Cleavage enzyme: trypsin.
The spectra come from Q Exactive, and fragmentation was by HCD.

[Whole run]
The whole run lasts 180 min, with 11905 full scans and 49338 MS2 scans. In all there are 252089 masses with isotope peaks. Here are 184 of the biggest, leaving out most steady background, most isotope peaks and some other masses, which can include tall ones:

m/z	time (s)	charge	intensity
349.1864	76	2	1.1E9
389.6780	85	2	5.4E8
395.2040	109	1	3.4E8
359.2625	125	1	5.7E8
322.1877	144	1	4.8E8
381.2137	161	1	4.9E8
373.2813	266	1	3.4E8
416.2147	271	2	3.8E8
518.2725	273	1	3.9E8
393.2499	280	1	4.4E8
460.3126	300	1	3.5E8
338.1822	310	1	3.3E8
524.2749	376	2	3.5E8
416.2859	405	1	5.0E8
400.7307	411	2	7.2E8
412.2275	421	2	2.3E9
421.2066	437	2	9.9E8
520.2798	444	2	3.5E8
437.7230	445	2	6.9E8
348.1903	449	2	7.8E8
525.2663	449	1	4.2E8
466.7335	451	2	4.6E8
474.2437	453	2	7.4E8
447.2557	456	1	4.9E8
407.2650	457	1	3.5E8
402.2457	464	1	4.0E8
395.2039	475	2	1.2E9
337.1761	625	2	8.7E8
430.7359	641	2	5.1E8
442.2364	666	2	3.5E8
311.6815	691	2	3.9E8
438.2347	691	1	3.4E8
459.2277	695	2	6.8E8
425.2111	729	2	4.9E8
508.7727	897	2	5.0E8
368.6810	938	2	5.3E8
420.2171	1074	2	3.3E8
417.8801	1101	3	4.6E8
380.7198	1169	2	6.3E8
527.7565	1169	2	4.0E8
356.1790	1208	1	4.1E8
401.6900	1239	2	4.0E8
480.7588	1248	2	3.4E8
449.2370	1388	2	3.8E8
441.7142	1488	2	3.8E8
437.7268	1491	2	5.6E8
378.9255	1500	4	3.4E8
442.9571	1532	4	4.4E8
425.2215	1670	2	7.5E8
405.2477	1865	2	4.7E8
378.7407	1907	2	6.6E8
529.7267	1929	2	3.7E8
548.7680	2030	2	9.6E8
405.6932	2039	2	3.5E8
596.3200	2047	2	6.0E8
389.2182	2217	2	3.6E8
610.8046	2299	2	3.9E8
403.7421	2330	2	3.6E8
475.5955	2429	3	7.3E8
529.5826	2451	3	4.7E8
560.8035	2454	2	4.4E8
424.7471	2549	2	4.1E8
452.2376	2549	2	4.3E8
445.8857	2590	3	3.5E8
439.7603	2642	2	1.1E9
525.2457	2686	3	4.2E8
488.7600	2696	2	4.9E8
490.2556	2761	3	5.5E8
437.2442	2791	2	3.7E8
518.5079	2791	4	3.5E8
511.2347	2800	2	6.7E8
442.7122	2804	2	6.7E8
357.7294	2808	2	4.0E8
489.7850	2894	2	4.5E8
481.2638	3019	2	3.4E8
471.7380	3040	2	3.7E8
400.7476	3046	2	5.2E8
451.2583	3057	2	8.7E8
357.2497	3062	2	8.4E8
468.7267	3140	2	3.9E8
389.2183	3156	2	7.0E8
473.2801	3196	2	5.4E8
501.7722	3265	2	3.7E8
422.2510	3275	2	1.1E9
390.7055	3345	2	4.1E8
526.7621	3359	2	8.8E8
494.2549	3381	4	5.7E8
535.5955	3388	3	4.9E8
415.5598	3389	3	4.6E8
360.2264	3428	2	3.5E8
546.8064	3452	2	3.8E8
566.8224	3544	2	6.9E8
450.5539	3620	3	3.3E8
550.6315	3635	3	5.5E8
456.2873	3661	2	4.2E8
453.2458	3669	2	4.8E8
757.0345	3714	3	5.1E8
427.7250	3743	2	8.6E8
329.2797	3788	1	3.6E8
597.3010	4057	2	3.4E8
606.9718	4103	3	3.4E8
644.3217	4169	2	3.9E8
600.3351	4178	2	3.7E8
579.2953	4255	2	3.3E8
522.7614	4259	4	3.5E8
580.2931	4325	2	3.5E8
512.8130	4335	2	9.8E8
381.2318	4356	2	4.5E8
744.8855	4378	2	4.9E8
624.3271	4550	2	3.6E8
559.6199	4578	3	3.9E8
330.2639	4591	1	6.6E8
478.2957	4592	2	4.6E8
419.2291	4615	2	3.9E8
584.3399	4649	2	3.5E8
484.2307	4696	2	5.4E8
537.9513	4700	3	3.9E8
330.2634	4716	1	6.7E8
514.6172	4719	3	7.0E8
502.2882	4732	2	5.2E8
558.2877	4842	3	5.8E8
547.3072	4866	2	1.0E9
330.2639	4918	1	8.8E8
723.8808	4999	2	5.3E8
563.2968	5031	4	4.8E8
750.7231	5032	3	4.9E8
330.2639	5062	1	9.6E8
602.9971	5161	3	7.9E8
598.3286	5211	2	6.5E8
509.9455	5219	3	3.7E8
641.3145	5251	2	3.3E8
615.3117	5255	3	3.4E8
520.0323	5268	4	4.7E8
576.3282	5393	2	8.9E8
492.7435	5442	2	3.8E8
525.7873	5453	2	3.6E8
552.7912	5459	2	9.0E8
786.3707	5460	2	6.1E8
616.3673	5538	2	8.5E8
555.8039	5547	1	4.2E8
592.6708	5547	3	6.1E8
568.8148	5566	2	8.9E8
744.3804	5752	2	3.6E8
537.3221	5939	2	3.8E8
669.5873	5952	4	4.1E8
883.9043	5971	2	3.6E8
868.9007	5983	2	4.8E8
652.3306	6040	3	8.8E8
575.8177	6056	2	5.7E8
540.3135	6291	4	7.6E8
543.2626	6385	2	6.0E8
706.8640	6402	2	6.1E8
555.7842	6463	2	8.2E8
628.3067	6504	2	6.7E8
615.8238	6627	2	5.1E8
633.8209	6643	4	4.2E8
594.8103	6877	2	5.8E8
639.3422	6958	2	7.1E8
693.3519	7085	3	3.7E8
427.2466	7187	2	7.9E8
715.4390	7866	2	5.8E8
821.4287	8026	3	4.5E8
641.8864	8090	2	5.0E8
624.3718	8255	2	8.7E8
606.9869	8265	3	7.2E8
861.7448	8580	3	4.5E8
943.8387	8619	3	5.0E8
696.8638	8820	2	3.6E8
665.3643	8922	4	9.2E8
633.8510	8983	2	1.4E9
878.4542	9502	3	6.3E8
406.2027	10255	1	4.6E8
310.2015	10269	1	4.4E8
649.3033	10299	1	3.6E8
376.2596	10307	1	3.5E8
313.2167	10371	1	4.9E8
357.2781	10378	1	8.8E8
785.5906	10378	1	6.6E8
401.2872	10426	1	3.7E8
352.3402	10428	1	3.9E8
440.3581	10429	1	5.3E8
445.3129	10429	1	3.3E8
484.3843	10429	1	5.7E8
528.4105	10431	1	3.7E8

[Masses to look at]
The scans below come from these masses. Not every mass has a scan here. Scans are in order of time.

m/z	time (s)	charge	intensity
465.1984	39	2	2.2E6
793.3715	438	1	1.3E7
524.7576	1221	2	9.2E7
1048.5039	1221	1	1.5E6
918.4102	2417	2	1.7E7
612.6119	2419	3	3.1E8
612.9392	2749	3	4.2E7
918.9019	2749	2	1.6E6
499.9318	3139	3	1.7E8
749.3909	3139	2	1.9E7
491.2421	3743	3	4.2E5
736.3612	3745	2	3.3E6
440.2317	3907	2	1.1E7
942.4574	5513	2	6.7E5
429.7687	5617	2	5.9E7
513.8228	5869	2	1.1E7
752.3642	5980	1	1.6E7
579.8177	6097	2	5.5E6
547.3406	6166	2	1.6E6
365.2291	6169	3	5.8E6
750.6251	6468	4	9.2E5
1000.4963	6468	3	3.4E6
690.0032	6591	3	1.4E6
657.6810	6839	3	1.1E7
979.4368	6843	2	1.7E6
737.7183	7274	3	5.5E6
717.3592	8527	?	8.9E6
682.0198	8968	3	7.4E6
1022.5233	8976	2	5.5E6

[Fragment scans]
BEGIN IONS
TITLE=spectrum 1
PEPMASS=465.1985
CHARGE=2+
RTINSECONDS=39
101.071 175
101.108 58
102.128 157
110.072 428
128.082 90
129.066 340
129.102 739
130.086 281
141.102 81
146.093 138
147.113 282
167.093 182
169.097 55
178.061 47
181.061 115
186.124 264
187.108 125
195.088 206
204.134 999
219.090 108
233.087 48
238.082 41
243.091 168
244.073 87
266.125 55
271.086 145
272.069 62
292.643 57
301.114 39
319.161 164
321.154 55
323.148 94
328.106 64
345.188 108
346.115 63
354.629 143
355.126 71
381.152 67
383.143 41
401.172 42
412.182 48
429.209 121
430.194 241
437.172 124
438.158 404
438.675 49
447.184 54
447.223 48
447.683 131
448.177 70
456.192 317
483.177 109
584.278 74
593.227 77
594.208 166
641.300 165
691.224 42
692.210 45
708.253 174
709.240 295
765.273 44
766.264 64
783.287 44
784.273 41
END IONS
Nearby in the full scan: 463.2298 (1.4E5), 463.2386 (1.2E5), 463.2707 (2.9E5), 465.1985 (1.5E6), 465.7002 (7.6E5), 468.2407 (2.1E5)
Best candidate: QC(+57.02)GHQDGK
ID confidence: very strong, 99%
Other contenders: none in contention
Fragment matches: y2 204.134, y1-H2O 129.102, imm(H) 110.072, precursor-H2O^2+ 456.192, b6-NH3 709.240, y1 147.113, y1-NH3 130.086, y2-H2O 186.124, y4-NH3 430.194, int GH 195.088, int GH-CO 167.093, a1 101.071, b6-H2O 708.253, b5-NH3 594.208, y6 641.300, y3 319.161, b2-H2O 271.086, b6-H2O^2+ 354.629, y2-NH3 187.108, y4-H2O 429.209, b4 483.177, int GHQ 323.148, b5-H2O 593.227, y5 584.278, b6-NH3^2+ 355.126, int HQD 381.152, b3-H2O 328.106, b7-NH3 766.264, b3 346.115, b2-NH3 272.069, imm(K) 101.108, y5^2+ 292.643, int HQ 266.125, y6^2+ 321.154, y4 447.223, b4-H2O^2+ 233.087, b7 783.287, b7-H2O 765.273, y7^2+ 401.172, b7-H2O^2+ 383.143, int QDG 301.114

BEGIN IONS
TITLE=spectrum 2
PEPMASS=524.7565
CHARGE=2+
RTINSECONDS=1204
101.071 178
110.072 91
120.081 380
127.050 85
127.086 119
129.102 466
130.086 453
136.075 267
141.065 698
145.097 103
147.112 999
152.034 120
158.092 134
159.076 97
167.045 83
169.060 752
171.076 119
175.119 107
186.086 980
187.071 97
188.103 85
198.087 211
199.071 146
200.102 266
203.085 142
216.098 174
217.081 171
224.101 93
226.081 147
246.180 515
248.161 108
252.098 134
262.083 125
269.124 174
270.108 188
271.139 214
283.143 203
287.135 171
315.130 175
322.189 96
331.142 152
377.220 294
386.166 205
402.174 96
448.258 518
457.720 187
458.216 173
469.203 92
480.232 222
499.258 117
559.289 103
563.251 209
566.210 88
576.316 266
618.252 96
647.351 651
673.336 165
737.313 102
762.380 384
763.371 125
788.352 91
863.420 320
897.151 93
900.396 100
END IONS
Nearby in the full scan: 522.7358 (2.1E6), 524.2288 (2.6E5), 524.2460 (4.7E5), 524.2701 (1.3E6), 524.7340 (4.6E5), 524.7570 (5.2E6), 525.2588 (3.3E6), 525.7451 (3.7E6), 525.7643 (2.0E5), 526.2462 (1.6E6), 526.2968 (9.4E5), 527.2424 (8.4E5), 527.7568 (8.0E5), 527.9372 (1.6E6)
Best candidate: ANTDAQAMVK
ID confidence: very strong, 99%
Other contenders: none in contention
Fragment matches: y1 147.112, b2 186.086, b2-NH3 169.060, y6 647.351, y4 448.258, y2 246.180, y1-H2O 129.102, y1-NH3 130.086, y7 762.380, y8 863.420, y3 377.220, int AQ 200.102, y5 576.316, y9-H2O^2+ 480.232, int AQA 271.139, int NT-H2O 198.087, int DAQA 386.166, b3-NH3 270.108, imm(Q) 101.071, int DAQ 315.130, int NT 216.098, b3-H2O 269.124, int TD 217.081, b3 287.135, int QAM 331.142, int TD-H2O 199.071, int AM 203.085, a2 158.092, y5-NH3 559.289, int DA 187.071, int DA-CO 159.076, int NT-CO 188.103

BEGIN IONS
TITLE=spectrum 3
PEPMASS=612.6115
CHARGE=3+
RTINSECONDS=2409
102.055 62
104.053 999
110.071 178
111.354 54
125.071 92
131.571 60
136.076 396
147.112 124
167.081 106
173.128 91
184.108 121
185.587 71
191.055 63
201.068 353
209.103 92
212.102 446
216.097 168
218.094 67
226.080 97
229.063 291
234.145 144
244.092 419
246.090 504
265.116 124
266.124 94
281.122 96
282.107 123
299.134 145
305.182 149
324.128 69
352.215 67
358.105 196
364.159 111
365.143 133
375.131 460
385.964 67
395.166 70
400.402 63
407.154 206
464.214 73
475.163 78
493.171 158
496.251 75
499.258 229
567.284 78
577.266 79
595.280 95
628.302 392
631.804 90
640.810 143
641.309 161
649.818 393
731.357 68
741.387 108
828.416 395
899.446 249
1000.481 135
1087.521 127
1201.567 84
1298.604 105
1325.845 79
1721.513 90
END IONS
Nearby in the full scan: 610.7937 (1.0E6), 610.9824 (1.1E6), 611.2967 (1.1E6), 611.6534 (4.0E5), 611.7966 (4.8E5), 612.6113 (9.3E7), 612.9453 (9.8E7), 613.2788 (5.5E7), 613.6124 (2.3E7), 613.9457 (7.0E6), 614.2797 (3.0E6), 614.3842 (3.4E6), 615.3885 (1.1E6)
Best candidate: MNEYPNSTASIEGHASK
ID confidence: very strong, 99%
Other contenders: none in contention
Fragment matches: imm(M) 104.053, b2 246.090, b3 375.131, int PN 212.102, int NE 244.092, imm(Y) 136.076, y8 828.416, y13^2+ 649.818, y6 628.302, b2-NH3 229.063, y9 899.446, y5 499.258, int NEY 407.154, b3-NH3 358.105, imm(H) 110.071, int NE-CO 216.097, y13-NH3^2+ 641.309, y3 305.182, int PNS 299.134, y2 234.145, y13-H2O^2+ 640.810, y11 1087.521, y1 147.112, int PN-CO 184.108, y7 741.387, int NE-H2O 226.080, int PNS-H2O 281.122, int GHA 266.124, int HA 209.103, y12 1201.567, int EGHA 395.166, int EGH 324.128, y14^2+ 731.357, a2 218.094, imm(E) 102.055

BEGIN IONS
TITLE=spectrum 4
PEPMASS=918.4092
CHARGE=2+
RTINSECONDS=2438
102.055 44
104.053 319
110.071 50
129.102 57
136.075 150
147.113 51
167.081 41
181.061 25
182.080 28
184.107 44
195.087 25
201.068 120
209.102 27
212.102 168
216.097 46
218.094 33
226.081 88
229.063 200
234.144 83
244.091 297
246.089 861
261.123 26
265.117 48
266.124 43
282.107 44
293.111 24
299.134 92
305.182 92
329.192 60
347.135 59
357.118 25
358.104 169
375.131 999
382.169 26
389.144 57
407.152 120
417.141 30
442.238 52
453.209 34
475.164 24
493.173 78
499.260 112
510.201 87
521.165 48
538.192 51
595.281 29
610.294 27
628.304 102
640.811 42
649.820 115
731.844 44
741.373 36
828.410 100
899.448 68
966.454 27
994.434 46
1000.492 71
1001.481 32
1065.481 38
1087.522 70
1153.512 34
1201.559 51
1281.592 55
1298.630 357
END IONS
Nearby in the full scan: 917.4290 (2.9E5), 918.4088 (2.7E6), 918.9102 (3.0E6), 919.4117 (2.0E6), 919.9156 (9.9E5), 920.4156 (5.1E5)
Same neutral mass as scan 3, at another charge and at about the same time. The peaks in common include scan 3's y5, y6, y7, y8, y9, y11, y12 and y13^2+.
Best candidate: MNEYPNSTASIEGHASK
ID confidence: very strong, 99%
Other contenders: none in contention
Fragment matches: b3 375.131, b2 246.089, y13 1298.630, imm(M) 104.053, int NE 244.091, b2-NH3 229.063, b3-NH3 358.104, int PN 212.102, imm(Y) 136.075, int NEY 407.152, y13^2+ 649.820, y5 499.260, y6 628.304, y8 828.410, int PNS 299.134, y3 305.182, int NE-H2O 226.081, a4 510.201, y2 234.144, y10 1000.492, y11 1087.522, y9 899.448, a3 347.135, y1-H2O 129.102, int NEY-H2O 389.144, y13-NH3 1281.592, y4 442.238, y12 1201.559, b4 538.192, y1 147.113, imm(H) 110.071, int EY-CO 265.117, b4-NH3 521.165, int NE-CO 216.097, int PN-CO 184.107, imm(E) 102.055, int GHA 266.124, y13-H2O^2+ 640.811, y7 741.373, a2 218.094, int HA 209.102, y6-H2O 610.294, int YP 261.123, b3-H2O 357.118, int GH 195.087, int EY 293.111

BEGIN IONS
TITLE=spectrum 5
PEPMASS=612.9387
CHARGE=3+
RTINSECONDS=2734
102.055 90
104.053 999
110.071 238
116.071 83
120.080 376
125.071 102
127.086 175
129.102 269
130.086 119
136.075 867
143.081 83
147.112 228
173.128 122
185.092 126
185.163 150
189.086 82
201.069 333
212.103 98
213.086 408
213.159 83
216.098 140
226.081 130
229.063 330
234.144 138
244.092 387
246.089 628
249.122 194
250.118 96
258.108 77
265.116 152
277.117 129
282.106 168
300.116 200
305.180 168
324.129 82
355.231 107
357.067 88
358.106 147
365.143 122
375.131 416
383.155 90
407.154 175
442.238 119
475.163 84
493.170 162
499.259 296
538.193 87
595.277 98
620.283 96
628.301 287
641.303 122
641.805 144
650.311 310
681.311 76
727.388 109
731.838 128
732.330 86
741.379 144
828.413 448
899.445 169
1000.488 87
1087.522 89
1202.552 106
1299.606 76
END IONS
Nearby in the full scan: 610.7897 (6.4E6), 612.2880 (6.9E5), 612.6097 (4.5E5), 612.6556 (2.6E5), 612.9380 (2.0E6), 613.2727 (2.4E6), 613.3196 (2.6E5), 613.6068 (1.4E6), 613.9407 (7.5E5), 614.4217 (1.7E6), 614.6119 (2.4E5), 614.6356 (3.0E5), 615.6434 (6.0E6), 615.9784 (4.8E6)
Relative to scan 3, the neutral mass is about 0.98 Da heavier. The peaks in common include scan 3's y2, y3, y5, y6, y7, y8, y9 and y11. Shifted by that mass, divided by the ion's charge: scan 3's y12 to 1202.552, y13^2+ to 650.311, y14^2+ to 731.838.
Best candidate: MNEYPN(+0.98)STASIEGHASK
ID confidence: very strong, 98%
Other contenders: none in contention
Fragment matches: imm(M) 104.053, imm(Y) 136.075, b2 246.089, y8 828.413, b3 375.131, int PN(+0.98) 213.086, int NE 244.092, b2-NH3 229.063, y13^2+ 650.311, y5 499.259, y6 628.301, y1-H2O 129.102, imm(H) 110.071, y1 147.112, int PN(+0.98)S 300.116, int NEY 407.154, y9 899.445, y3 305.180, int PN(+0.98)S-H2O 282.106, b3-NH3 358.106, y13-H2O^2+ isotope 641.805, y7 741.379, int NE-CO 216.098, y2 234.144, int NE-H2O 226.081, y14^2+ 731.838, int PN(+0.98)-CO 185.092, y13-H2O^2+ 641.303, y1-NH3 130.086, y4 442.238, y12 1202.552, imm(E) 102.055, y11 1087.522, b4 538.193, y10 1000.488, int EGH 324.129, int ST 189.086, y13 1299.606

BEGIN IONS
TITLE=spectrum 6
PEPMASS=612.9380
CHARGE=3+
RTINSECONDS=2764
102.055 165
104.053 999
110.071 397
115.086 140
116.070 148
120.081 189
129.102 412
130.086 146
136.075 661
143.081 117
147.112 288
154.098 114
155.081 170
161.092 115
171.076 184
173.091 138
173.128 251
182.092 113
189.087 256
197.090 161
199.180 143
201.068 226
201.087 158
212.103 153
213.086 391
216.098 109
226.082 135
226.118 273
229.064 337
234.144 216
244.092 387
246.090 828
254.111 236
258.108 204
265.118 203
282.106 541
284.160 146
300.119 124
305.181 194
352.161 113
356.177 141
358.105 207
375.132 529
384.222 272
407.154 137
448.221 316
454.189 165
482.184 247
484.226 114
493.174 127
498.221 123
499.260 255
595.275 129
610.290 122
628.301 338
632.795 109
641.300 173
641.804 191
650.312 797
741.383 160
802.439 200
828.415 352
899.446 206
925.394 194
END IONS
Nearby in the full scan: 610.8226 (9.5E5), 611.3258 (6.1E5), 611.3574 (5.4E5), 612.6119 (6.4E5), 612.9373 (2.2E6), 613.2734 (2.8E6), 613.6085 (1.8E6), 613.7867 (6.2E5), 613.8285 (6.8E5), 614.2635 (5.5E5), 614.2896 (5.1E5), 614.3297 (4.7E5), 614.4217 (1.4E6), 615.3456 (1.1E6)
The same precursor as scan 5. The peaks in common include scan 5's y2, y3, y5, y6, y7, y8, y9 and y13^2+.
Best candidate: MNEYPN(+0.98)STASIEGHASK
ID confidence: strong, 95%
Other contenders: none in contention
Fragment matches: imm(M) 104.053, b2 246.090, y13^2+ 650.312, imm(Y) 136.075, int PN(+0.98)S-H2O 282.106, b3 375.132, y1-H2O 129.102, imm(H) 110.071, int PN(+0.98) 213.086, int NE 244.092, y8 828.415, y6 628.301, b2-NH3 229.064, y1 147.112, int ST 189.087, y5 499.260, y2 234.144, b3-NH3 358.105, y9 899.446, y3 305.181, y13-NH3^2+ 641.804, int ST-H2O 171.076, y13-H2O^2+ 641.300, int TA-H2O 155.081, imm(E) 102.055, y7 741.383, y1-NH3 130.086, int TA 173.091, int NEY 407.154, int NE-H2O 226.082, int PN(+0.98)S 300.119, y6-H2O 610.290, int ST-CO 161.092, int NE-CO 216.098

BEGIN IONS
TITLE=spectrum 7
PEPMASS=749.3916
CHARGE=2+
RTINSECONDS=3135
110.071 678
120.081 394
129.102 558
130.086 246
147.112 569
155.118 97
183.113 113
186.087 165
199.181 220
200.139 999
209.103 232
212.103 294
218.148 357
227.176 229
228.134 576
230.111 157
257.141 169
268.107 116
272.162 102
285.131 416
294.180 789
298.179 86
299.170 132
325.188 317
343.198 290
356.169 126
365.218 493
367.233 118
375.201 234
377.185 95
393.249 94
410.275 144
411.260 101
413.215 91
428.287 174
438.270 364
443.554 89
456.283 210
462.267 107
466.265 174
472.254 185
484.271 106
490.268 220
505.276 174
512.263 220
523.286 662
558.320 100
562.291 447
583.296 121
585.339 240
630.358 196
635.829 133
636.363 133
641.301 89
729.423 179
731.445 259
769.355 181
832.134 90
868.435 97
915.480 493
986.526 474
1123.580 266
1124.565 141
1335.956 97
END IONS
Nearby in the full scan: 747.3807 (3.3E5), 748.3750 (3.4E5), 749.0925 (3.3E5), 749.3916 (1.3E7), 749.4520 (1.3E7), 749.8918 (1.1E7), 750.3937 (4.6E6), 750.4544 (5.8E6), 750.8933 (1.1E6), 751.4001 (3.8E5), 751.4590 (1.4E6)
Best candidate: NIFHAGEVGAGQVAK
ID confidence: very strong, 99%
Other contenders: none in contention
Fragment matches: a2 200.139, imm(H) 110.071, b2 228.134, y1 147.112, y1-H2O 129.102, y8^2+ 365.218, y10 915.480, y11 986.526, y12^2+ 562.291, int FH 285.131, imm(F) 120.081, y2 218.148, y12 1123.580, y1-NH3 130.086, b3 375.201, int HA 209.103, b4 512.263, y7 630.358, b7 769.355, y8 729.423, int FH-CO 257.141, int GQ 186.087, y13^2+ 635.829, int QVA 299.170, int FHA 356.169, b5 583.296, b8 868.435

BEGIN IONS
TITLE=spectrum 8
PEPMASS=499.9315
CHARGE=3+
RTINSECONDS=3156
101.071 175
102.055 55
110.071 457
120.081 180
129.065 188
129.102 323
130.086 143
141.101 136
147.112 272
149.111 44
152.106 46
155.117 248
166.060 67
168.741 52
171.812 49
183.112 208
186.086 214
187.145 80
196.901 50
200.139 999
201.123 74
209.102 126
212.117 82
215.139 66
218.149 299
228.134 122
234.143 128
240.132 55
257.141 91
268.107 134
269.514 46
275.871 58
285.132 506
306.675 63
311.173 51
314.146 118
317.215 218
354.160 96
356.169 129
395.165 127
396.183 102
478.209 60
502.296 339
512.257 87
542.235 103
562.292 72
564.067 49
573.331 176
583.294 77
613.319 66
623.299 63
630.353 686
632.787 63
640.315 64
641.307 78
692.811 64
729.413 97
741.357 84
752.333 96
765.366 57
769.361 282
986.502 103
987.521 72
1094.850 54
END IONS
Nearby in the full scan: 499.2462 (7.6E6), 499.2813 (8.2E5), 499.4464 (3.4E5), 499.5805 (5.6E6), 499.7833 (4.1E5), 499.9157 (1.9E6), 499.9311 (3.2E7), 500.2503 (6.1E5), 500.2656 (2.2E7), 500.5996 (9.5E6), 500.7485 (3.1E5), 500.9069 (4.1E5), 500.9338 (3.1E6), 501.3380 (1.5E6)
The same neutral mass as scan 7, in a different charge state and at about the same time. Shared peaks include that scan's b4, b5, b7, y1, y2, y7, y8 and y12^2+.
Best candidate: NIFHAGEVGAGQVAK
ID confidence: very strong, 99%
Other contenders: none in contention
Fragment matches: a2 200.139, y7 630.353, int FH 285.132, imm(H) 110.071, y5 502.296, y1-H2O 129.102, y2 218.149, b7 769.361, y1 147.112, y3 317.215, int GQ 186.086, int AG 129.065, imm(F) 120.081, y6 573.331, imm(Q) 101.071, y1-NH3 130.086, int FHA 356.169, int HAGE 395.165, int HA 209.102, b2 228.134, int GAGQ 314.146, y8 729.413, b7-NH3 752.333, b4 512.257, b5 583.294, y2-NH3 201.123, y12^2+ 562.292, y7-NH3 613.319, b6 640.315, imm(E) 102.055

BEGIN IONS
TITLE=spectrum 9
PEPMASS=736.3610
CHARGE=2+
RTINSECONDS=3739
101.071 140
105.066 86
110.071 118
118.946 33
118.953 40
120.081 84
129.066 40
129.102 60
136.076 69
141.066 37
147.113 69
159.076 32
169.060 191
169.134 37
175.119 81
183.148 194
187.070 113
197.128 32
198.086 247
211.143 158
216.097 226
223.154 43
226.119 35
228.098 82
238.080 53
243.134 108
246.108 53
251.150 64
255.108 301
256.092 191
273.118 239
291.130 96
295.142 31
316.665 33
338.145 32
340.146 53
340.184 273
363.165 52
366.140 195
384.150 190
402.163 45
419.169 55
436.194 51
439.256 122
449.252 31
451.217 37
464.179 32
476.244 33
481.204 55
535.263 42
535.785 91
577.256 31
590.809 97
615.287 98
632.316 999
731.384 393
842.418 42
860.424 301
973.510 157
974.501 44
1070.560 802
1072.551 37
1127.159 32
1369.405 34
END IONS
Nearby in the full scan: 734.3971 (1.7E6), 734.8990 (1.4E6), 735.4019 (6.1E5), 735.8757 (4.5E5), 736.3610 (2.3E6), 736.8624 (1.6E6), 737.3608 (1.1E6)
Best candidate: EGSQPLEVPVTC(+57.02)R
ID confidence: very strong, 99%
Other contenders: none in contention
Fragment matches: y5 632.316, y9 1070.560, y6 731.384, y7 860.424, int GSQ-H2O 255.108, int PLE 340.184, int SQ-H2O 198.086, int GSQ 273.118, int SQ 216.097, int PL-CO 183.148, b3-H2O 256.092, b2-H2O 169.060, b4-H2O 384.150, int PL 211.143, y8 973.510, imm(Q) 101.071, int PLEV 439.256, b2 187.070, int LE 243.134, y5-NH3 615.287, y10-H2O^2+ 590.809, y9^2+ 535.785, y1 175.119, y3-NH3 419.169, b5-H2O 481.204, a3 246.108, y3 436.194, b4 402.163, y4 535.263, y7-H2O 842.418, int VP-CO 169.134, int QP 226.119, a2 159.076, int VP 197.128

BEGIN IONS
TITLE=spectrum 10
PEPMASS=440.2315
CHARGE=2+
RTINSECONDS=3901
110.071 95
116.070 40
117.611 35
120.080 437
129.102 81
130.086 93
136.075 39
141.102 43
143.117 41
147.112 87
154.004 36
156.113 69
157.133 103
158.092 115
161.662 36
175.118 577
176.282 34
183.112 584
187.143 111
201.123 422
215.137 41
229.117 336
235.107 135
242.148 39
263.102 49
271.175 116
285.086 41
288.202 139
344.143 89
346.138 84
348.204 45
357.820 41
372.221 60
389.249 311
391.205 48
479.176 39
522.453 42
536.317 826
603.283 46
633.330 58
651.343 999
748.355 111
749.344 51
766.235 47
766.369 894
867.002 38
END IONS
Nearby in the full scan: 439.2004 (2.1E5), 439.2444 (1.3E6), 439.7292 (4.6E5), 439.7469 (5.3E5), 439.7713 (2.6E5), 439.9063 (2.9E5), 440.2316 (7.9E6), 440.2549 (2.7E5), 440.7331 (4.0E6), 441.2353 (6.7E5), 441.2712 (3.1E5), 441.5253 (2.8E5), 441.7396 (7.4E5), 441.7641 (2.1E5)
Best candidate: LDDFTLR
ID confidence: very strong, 99%
Other contenders: none in contention
Fragment matches: y5 651.343, y6 766.369, y4 536.317, y1 175.118, imm(F) 120.080, a2 201.123, b2 229.117, y3 389.249, y2 288.202, int DF-CO 235.107, y2-NH3 271.175, y1-NH3 158.092, y6-H2O 748.355, int TL-CO 187.143, b3 344.143, y3-NH3 372.221, y5-H2O 633.330, y6-NH3 749.344, int DF 263.102, int TL 215.137, int DDFT 479.176

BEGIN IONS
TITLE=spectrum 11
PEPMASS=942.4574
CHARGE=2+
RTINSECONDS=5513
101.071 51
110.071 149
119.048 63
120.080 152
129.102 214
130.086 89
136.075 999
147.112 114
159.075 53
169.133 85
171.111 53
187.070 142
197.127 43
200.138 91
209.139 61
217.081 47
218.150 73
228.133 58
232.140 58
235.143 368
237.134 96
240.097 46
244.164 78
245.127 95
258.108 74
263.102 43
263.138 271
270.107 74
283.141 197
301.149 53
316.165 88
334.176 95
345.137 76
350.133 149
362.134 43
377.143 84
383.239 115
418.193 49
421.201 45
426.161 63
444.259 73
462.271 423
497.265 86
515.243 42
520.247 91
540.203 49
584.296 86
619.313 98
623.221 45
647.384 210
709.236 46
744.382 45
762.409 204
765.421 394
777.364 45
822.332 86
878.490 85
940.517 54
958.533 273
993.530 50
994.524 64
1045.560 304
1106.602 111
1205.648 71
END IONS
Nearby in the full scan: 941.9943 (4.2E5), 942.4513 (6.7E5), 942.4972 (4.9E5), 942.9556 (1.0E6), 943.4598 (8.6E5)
Best candidate: GEYFDNISPVN(+0.98)GKPFAK
ID confidence: very strong, 99%
Other contenders: none in contention
Fragment matches: imm(Y) 136.075, y4 462.271, y10 1045.560, y9 958.533, y1-H2O 129.102, y6 647.384, y7 762.409, imm(F) 120.080, b3 350.133, b2 187.070, y1 147.112, int PF 245.127, y2-H2O 200.138, y1-NH3 130.086, int PFA 316.165, int PVN(+0.98)GK 497.265, b7-NH3 822.332, int PV-CO 169.133, int FDN 377.143, y2 218.150, y4-H2O 444.259, int YFD 426.161, int NI 228.133, int N(+0.98)GK 301.149, a2 159.075, int YFDN 540.203, b6-NH3 709.236, int FD 263.102, int PV 197.127

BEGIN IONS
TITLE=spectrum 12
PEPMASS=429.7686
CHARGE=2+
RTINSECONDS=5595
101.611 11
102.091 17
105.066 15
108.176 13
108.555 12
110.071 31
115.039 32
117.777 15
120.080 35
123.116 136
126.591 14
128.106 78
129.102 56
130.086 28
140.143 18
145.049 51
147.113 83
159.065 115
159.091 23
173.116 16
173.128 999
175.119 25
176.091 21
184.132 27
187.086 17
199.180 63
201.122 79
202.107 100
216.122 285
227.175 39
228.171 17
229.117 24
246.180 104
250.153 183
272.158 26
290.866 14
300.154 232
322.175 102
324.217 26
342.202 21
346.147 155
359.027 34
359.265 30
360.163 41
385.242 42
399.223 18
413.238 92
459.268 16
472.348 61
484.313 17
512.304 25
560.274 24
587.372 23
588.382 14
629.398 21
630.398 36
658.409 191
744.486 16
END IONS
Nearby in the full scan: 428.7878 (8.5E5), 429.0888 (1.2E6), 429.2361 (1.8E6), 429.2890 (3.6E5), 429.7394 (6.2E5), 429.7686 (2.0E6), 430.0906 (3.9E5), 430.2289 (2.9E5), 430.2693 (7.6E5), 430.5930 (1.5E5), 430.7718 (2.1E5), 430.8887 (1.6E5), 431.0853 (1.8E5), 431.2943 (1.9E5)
Best candidate: SIADLLVK
ID confidence: strong, 95%
Other contenders: none in contention
Fragment matches: a2 173.128, int IAD 300.154, y6 658.409, y2 246.180, int IADL 413.238, y1 147.113, b2 201.122, int LL-CO 199.180, y4 472.348, y1-H2O 129.102, int LL 227.175, y3 359.265, y1-NH3 130.086, b3 272.158, int DL 229.117, y5 587.372, int DLL 342.202, y2-H2O 228.171

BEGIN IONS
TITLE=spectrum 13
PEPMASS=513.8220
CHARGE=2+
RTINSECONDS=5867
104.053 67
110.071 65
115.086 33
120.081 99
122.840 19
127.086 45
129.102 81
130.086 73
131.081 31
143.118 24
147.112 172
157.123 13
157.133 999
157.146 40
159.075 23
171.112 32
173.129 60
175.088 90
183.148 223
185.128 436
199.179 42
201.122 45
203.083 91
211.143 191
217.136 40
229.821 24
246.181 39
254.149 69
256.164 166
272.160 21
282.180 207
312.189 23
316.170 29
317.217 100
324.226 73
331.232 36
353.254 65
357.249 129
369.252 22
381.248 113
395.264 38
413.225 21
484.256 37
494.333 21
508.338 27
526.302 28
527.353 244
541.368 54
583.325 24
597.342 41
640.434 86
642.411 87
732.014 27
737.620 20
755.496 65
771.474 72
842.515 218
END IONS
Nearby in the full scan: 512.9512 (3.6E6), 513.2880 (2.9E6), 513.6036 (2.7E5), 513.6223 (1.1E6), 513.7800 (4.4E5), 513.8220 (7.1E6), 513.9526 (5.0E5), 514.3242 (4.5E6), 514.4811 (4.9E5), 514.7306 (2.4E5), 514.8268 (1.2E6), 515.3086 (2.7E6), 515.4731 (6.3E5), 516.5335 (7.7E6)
Best candidate: AIAMLPIAVK
ID confidence: very strong, 99%
Other contenders: none in contention
Fragment matches: a2 157.133, b2 185.128, y5 527.353, int LP-CO 183.148, y8 842.515, int PIA 282.180, int LP 211.143, y1 147.112, b3 256.164, int PIAV 381.248, y3 317.217, int AM 203.083, int AM-CO 175.088, y6 640.434, y1-H2O 129.102, int LPI 324.226, y1-NH3 130.086, y7 771.474, imm(M) 104.053, b6 597.342, y2 246.181, int LPIA 395.264, int AV 171.112, int IAM 316.170, int AV-CO 143.118

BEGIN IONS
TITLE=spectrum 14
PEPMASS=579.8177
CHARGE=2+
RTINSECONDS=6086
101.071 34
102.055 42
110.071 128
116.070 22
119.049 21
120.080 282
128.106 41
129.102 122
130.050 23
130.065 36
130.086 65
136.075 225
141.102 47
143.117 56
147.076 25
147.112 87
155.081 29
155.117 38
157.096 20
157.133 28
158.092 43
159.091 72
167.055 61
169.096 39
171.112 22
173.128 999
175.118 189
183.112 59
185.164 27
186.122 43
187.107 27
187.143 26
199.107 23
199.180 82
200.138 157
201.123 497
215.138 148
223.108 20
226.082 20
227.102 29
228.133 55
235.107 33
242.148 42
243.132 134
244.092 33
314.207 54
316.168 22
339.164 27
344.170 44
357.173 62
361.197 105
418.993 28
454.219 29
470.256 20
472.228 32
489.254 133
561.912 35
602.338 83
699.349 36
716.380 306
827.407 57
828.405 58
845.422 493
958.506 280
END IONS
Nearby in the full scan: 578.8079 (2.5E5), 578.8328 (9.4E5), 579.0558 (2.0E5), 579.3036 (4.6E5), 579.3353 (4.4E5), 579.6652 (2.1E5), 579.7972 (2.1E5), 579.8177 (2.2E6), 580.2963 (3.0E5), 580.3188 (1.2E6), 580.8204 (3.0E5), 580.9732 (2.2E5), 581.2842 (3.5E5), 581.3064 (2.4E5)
Best candidate: SLIENLQWR
ID confidence: very strong, 99%
Other contenders: none in contention
Fragment matches: a2 173.128, b2 201.123, y6 845.422, y5 716.380, y7 958.506, y1 175.118, int NL-CO 200.138, int IE-CO 215.138, int IE 243.132, y3 489.254, y2 361.197, y4 602.338, imm(W) 159.091, int IEN 357.173, b2-H2O 183.112, y6-H2O isotope 828.405, y6-H2O 827.407, int NL 228.133, b3 314.207, y2-NH3 344.170, y1-NH3 158.092, imm(E) 102.055, int LQ 242.148, y5-NH3 699.349, imm(Q) 101.071, int EN 244.092, y3-NH3 472.228, int IEN-H2O 339.164, int LIEN 470.256, int EN-H2O 226.082

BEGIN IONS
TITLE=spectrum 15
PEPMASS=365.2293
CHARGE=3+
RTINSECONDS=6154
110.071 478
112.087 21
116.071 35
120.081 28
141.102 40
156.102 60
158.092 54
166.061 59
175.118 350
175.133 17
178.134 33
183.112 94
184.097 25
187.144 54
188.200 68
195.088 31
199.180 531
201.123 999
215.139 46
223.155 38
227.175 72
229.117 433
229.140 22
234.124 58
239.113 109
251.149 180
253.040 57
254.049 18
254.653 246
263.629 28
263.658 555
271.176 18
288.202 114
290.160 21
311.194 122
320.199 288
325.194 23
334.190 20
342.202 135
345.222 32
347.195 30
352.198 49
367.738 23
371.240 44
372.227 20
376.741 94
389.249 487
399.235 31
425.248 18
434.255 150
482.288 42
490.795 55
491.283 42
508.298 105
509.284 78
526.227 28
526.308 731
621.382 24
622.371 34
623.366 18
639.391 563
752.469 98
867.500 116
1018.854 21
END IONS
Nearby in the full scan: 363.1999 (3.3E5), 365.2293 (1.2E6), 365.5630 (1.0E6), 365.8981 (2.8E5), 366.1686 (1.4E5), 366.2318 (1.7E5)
Best candidate: LLDILHTLR
ID confidence: very strong, 99%
Other contenders: none in contention
Fragment matches: int LD-CO 201.123, y4 526.308, y5 639.391, y4^2+ 263.658, a2 199.180, y3 389.249, imm(H) 110.071, int LD 229.117, y1 175.118, y5^2+ 320.199, y4-H2O^2+ 254.653, int LH 251.149, y7^2+ 434.255, b3 342.202, y5-H2O^2+ 311.194, y7 867.500, y2 288.202, int HT 239.113, y4-H2O 508.298, y6 752.469, y6^2+ 376.741, y4-NH3 509.284, b2 227.175, y8^2+ 490.795, int TL-CO 187.144, y1-NH3 158.092, int LHT 352.198, int TL 215.139, y3-H2O 371.240, y8-NH3^2+ 482.288, int LH-CO 223.155, y5-NH3 622.371, y5-H2O 621.382, y6-H2O^2+ 367.738, imm(R-NH3) 112.087, y3-NH3 372.227, y7-H2O^2+ 425.248, y2-NH3 271.176

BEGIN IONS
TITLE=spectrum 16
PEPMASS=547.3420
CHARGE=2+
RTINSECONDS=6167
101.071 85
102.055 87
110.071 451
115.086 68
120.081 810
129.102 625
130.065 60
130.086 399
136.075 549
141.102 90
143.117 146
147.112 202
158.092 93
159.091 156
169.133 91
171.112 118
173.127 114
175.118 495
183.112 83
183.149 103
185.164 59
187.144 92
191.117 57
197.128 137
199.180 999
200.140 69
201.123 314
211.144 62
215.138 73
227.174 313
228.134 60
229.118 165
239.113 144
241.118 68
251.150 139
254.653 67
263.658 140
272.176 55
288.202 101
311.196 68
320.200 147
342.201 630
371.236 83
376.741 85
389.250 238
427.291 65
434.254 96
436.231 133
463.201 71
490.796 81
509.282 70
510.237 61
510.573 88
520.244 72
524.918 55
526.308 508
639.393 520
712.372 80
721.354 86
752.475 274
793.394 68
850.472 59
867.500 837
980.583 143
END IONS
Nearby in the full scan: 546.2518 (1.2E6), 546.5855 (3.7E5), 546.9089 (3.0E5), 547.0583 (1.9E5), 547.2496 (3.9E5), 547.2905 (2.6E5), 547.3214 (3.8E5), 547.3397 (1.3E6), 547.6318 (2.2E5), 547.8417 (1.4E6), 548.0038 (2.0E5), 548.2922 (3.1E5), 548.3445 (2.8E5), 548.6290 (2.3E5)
The same neutral mass as scan 15, at another charge and at about the same time. Recurring here: scan 15's y4^2+, y5, y5^2+, y6, y6^2+, y7, y7^2+ and y8^2+.
Best candidate: LLDILHTLR
ID confidence: very strong, 99%
Other contenders: none in contention
Fragment matches: a2 199.180, y7 867.500, b3 342.201, y5 639.393, y4 526.308, y1 175.118, imm(H) 110.071, int LD-CO 201.123, b2 227.174, y6 752.475, y3 389.250, int LD 229.118, y5^2+ 320.200, int HT 239.113, y8 980.583, y4^2+ 263.658, int LH 251.150, int TL-H2O 197.128, y2 288.202, y7^2+ 434.254, y1-NH3 158.092, int TL-CO 187.144, y6^2+ 376.741, y3-H2O 371.236, y8^2+ 490.796, int TL 215.138, y4-NH3 509.282, y5-H2O^2+ 311.196, y4-H2O^2+ 254.653, y7-NH3 850.472

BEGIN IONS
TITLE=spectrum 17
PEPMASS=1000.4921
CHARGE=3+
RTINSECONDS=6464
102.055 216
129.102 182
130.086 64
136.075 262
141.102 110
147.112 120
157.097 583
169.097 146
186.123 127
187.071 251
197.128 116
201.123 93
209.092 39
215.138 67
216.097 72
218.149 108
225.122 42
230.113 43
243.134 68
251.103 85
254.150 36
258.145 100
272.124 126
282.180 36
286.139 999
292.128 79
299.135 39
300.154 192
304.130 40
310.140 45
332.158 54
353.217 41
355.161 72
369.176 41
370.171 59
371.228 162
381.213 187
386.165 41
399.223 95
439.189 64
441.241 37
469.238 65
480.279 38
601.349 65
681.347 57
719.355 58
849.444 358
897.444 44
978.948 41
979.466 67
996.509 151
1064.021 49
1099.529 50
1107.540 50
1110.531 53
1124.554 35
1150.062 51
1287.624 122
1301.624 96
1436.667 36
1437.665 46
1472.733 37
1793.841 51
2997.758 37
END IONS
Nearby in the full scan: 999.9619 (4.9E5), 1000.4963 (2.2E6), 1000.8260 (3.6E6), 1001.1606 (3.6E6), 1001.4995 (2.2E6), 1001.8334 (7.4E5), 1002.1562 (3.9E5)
Best candidate: VGEISTNTAGLYGTYK(+57.02)YQFPASNVYAK
ID confidence: strong, 90%
Other contenders: none in contention
Fragment matches: b3 286.139, b2 157.097, y8 849.444, imm(Y) 136.075, int GE 187.071, imm(E) 102.055, int GEI 300.154, y3 381.213, a2 129.102, a4 371.228, y9 996.509, int PA 169.097, y11 1287.624, y1 147.112, int PA-CO 141.102, y2 218.149, a3 258.145, b24-NH3^2+ 1301.624, b4 399.223, y2-NH3 201.123, int YQ 292.128, int TN 216.097, int EI 243.134, y9-NH3 979.466, int EI-CO 215.138, int PASNV 469.238, y1-NH3 130.086, int PASN 370.171, y6 681.347, y20^2+ 1150.062, y10-NH3 1107.540, y19^2+ 1099.529, y18^2+ 1064.021, y15^2+ 897.444, int TAG 230.113, int EI-H2O 225.122, y4 480.279, y12 1472.733, y10 1124.554

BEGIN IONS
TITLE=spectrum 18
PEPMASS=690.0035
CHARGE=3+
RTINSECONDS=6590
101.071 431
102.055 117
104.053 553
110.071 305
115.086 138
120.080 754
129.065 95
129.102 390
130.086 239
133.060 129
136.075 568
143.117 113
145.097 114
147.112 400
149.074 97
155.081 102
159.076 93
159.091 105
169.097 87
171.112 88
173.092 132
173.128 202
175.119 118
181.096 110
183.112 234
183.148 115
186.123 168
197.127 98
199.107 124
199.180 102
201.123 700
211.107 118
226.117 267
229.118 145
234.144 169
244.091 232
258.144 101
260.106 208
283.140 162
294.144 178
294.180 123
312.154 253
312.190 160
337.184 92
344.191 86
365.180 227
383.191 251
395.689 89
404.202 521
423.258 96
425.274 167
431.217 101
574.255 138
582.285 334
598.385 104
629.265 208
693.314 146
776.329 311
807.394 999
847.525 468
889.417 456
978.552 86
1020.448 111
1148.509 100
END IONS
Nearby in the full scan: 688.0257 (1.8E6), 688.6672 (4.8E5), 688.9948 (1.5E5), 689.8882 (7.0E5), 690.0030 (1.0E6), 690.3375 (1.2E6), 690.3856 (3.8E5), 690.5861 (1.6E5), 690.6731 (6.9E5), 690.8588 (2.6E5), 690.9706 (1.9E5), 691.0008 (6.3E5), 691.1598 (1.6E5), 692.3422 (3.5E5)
Best candidate: SAFAHDFIMQLPQGYQSK
ID confidence: very strong, 99%
Other contenders: none in contention
Fragment matches: y7 807.394, imm(F) 120.080, imm(Y) 136.075, imm(M) 104.053, y7^2+ 404.202, b8 889.417, imm(Q) 101.071, y1 147.112, y1-H2O 129.102, y5 582.285, b7 776.329, imm(H) 110.071, int PQ 226.117, y1-NH3 130.086, b6 629.265, int MQ 260.106, y2 234.144, int PQG 283.140, y6-NH3 693.314, y3-NH3^2+ 173.092, b9 1020.448, b10 1148.509, b2 159.076, y7-NH3^2+ 395.689, y3-H2O 344.191

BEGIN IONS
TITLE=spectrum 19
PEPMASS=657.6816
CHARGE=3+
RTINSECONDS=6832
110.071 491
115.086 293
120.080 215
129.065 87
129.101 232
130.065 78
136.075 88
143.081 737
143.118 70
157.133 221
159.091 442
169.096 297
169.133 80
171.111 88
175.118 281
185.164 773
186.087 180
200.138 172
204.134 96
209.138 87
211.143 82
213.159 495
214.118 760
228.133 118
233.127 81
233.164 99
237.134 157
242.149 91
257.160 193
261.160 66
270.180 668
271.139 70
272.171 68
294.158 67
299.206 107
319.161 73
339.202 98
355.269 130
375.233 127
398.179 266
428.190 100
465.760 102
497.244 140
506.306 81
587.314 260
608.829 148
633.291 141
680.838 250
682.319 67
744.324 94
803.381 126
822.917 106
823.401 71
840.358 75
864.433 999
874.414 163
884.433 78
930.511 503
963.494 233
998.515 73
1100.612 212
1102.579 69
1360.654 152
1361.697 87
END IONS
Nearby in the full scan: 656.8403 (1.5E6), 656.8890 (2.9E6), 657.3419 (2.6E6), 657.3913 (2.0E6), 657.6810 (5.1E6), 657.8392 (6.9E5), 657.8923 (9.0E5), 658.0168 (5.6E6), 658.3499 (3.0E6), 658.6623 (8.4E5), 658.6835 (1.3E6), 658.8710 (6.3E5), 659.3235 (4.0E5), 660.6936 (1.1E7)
Best candidate: AAMIHFVNLVASEPDISR picked at isotope +1
ID confidence: moderate, 70%
Other contenders: other (very weak, 30%)
Fragment matches: b2 143.081, imm(H) 110.071, a2 115.086, y1 175.118, y5 587.314, imm(F) 120.080, y8 874.414, y3 375.233, y7 803.381, b8 884.433, y5^2+ 294.158

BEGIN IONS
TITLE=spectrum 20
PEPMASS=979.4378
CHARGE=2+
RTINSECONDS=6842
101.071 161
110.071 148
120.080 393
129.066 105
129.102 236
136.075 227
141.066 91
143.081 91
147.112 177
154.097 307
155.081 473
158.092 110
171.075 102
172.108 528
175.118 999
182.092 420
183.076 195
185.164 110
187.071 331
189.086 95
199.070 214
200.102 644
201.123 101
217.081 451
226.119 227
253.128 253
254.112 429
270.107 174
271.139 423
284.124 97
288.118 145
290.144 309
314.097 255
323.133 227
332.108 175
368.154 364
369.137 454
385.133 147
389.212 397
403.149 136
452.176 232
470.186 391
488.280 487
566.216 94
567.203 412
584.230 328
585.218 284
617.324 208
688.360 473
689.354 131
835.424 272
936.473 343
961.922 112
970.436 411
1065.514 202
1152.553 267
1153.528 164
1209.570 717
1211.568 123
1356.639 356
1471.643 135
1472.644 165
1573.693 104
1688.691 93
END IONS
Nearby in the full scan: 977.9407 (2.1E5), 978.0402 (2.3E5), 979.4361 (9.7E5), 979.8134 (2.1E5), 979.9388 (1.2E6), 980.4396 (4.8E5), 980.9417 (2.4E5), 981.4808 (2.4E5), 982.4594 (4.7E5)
Best candidate: QAADTDFGSETFAEVVDR
ID confidence: very strong, 99%
Other contenders: none in contention
Fragment matches: y1 175.118, y11 1209.570, b2 200.102, a2 172.108, y4 488.280, y6 688.360, b4-NH3 369.137, int DT 217.081, b3-NH3 254.112, b3 271.139, b2-H2O 182.092, precursor-H2O^2+ 970.436, y3 389.212, imm(F) 120.080, b5-NH3 470.186, b4-H2O 368.154, y12 1356.639, y8 936.473, int AD 187.071, b6-H2O 584.230, y2 290.144, b6-NH3 585.218, y7 835.424, y10 1152.553, int DTD-H2O 314.097, b3-H2O 253.128, int DT-H2O 199.070, y5 617.324, y9 1065.514, b2-NH3 183.076, int DTD 332.108, int ADT-H2O 270.107, a1 101.071, int ADT 288.118, y1-NH3 158.092, int DT-CO 189.086, int AA 143.081

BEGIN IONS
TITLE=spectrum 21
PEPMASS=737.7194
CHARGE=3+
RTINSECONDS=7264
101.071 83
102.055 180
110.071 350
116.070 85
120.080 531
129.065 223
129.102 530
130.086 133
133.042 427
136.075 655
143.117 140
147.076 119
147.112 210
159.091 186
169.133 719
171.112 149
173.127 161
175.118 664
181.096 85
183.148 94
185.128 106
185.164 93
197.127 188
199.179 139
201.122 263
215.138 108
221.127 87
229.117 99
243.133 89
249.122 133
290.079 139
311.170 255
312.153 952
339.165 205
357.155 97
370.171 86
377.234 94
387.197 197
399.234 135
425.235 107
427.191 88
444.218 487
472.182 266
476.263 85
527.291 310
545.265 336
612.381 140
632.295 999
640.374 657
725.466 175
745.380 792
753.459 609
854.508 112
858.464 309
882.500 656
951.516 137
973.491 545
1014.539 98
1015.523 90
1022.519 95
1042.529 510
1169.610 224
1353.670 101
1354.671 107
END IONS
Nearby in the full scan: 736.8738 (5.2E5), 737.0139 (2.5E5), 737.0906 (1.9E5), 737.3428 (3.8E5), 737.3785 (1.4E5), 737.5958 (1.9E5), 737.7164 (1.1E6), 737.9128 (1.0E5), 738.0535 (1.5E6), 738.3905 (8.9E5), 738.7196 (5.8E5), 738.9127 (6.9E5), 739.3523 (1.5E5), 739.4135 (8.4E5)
Best candidate: RIEQLIEC(+57.02)PVDIISTGPDR
ID confidence: very strong, 99%
Other contenders: none in contention
Fragment matches: y6 632.295, int PVD 312.153, y7 745.380, int PV-CO 169.133, y1 175.118, b5 640.374, b7 882.500, b6 753.459, y9 973.491, b8 1042.529, y4 444.218, imm(C(cam)) 133.042, y5 545.265, b4 527.291, y8 858.464, int C(+57.02)PVD 472.182, int IS 201.122, y11 1169.610, y3 387.197, int PV 197.127, imm(E) 102.055, a6 725.466, int IS-CO 173.127, a5 612.381, int EC(+57.02) 290.079, b3 399.234, a7 854.508, int IE-CO 215.138, int PVDI 425.235, b11 isotope 1354.671, b11 1353.670, int DI 229.117, a8 1014.539, int C(+57.02)PV 357.155, b6^2+ 377.234, int IE 243.133, y4-NH3 427.191, y3-NH3 370.171, imm(Q) 101.071

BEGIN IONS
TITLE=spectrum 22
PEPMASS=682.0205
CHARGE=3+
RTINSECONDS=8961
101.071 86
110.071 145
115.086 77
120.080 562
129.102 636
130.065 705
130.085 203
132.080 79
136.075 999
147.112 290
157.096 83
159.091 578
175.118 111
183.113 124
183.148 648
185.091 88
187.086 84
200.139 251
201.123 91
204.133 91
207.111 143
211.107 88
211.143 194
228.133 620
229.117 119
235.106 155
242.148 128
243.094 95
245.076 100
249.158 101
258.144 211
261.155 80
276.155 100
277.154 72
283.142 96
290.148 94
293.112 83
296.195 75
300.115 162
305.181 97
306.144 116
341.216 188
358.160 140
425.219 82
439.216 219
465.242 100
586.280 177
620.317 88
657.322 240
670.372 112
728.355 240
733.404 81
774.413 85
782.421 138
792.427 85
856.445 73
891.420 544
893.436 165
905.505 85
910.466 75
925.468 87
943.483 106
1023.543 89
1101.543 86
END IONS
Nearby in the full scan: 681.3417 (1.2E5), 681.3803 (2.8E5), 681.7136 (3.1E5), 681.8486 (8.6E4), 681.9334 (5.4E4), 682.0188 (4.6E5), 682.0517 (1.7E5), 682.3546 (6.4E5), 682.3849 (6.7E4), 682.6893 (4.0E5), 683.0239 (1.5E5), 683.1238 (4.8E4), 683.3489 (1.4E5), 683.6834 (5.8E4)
Best candidate: AKLDELWSPIYAAFYEK
ID confidence: very strong, 99%
Other contenders: none in contention
Fragment matches: imm(Y) 136.075, int PI-CO 183.148, y1-H2O 129.102, imm(W) 159.091, imm(F) 120.080, y7 891.420, y1 147.112, b2 200.139, y6 728.355, y5 657.322, y3 439.216, y2-H2O 258.144, y1-NH3 130.085, int PI 211.143, y4 586.280, int YA 235.106, int YA-CO 207.111, int LDE 358.160, b2-NH3 183.113, int LD 229.117, int YAA 306.144, b6 670.372, b8 943.483, int IY-CO 249.158, int DE 245.076, y2 276.155, int AAF 290.148, int LD-CO 201.123, int SP 185.091, y3-H2O^2+ 211.107, b8-H2O 925.468, y9 1101.543, int SP-CO 157.096, int YE 293.112, b3-NH3 296.195, b7 856.445, int IY 277.154

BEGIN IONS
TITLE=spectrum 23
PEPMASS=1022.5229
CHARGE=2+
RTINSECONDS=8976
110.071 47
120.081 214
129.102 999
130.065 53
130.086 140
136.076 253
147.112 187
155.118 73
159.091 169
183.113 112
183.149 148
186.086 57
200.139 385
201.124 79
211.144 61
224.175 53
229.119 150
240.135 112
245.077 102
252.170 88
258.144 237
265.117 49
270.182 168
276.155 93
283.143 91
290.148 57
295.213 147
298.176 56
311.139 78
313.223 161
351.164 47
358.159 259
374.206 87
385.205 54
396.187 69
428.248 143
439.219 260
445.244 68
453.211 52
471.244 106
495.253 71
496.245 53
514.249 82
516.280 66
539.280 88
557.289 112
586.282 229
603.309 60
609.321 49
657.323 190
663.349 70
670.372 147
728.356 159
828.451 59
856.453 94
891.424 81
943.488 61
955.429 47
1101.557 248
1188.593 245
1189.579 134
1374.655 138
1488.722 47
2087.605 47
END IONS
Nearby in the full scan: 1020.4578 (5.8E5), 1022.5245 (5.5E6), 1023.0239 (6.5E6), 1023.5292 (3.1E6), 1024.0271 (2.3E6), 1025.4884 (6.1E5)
The same neutral mass as scan 22, in a different charge state and at about the same time. Shared peaks include that scan's y1, y2, y3, y4, y5, y6, y7 and y9.
Best candidate: AKLDELWSPIYAAFYEK
ID confidence: very strong, 99%
Other contenders: none in contention
Fragment matches: y1-H2O 129.102, b2 200.139, y3 439.219, int LDE 358.159, imm(Y) 136.076, y9 1101.557, y10 1188.593, y2-H2O 258.144, y4 586.282, imm(F) 120.081, y5 657.323, y1 147.112, imm(W) 159.091, b3 313.223, y6 728.356, int LD 229.119, int PI-CO 183.149, b6 670.372, b3-H2O 295.213, b4 428.248, y1-NH3 130.086, y11 1374.655, b5 557.289, b2-NH3 183.113, int LDEL 471.244, int DE 245.077, b7 856.453, y2 276.155, int FY-CO 283.143, b5-H2O 539.280, int PIY 374.206, y7 891.424, int LD-CO 201.124, int FY 311.139, int PIYAAF 663.349, int PIYA 445.244, int PIYAA 516.280, int PI 211.144, b8 943.488, int AAF 290.148, int SPI 298.176, int YAAF 453.211

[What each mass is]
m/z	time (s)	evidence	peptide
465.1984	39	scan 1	QC(+57.02)GHQDGK
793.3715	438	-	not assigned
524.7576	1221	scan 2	ANTDAQAMVK
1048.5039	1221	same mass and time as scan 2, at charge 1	ANTDAQAMVK
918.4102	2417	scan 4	MNEYPNSTASIEGHASK
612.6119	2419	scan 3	MNEYPNSTASIEGHASK
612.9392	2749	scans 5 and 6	MNEYPN(+0.98)STASIEGHASK
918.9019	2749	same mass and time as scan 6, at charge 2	MNEYPN(+0.98)STASIEGHASK
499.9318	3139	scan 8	NIFHAGEVGAGQVAK
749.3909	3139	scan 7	NIFHAGEVGAGQVAK
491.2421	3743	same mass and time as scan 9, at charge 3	EGSQPLEVPVTC(+57.02)R
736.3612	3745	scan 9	EGSQPLEVPVTC(+57.02)R
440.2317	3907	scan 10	LDDFTLR
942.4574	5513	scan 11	GEYFDNISPVN(+0.98)GKPFAK
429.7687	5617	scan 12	SIADLLVK
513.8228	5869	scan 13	AIAMLPIAVK
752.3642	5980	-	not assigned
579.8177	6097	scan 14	SLIENLQWR
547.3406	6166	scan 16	LLDILHTLR
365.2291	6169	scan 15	LLDILHTLR
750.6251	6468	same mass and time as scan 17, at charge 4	VGEISTNTAGLYGTYK(+57.02)YQFPASNVYAK
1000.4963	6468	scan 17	VGEISTNTAGLYGTYK(+57.02)YQFPASNVYAK
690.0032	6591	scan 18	SAFAHDFIMQLPQGYQSK
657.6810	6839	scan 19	AAMIHFVNLVASEPDISR picked at isotope +1 (uncertain)
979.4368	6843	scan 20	QAADTDFGSETFAEVVDR
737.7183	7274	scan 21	RIEQLIEC(+57.02)PVDIISTGPDR
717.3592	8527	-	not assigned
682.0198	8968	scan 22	AKLDELWSPIYAAFYEK
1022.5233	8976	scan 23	AKLDELWSPIYAAFYEK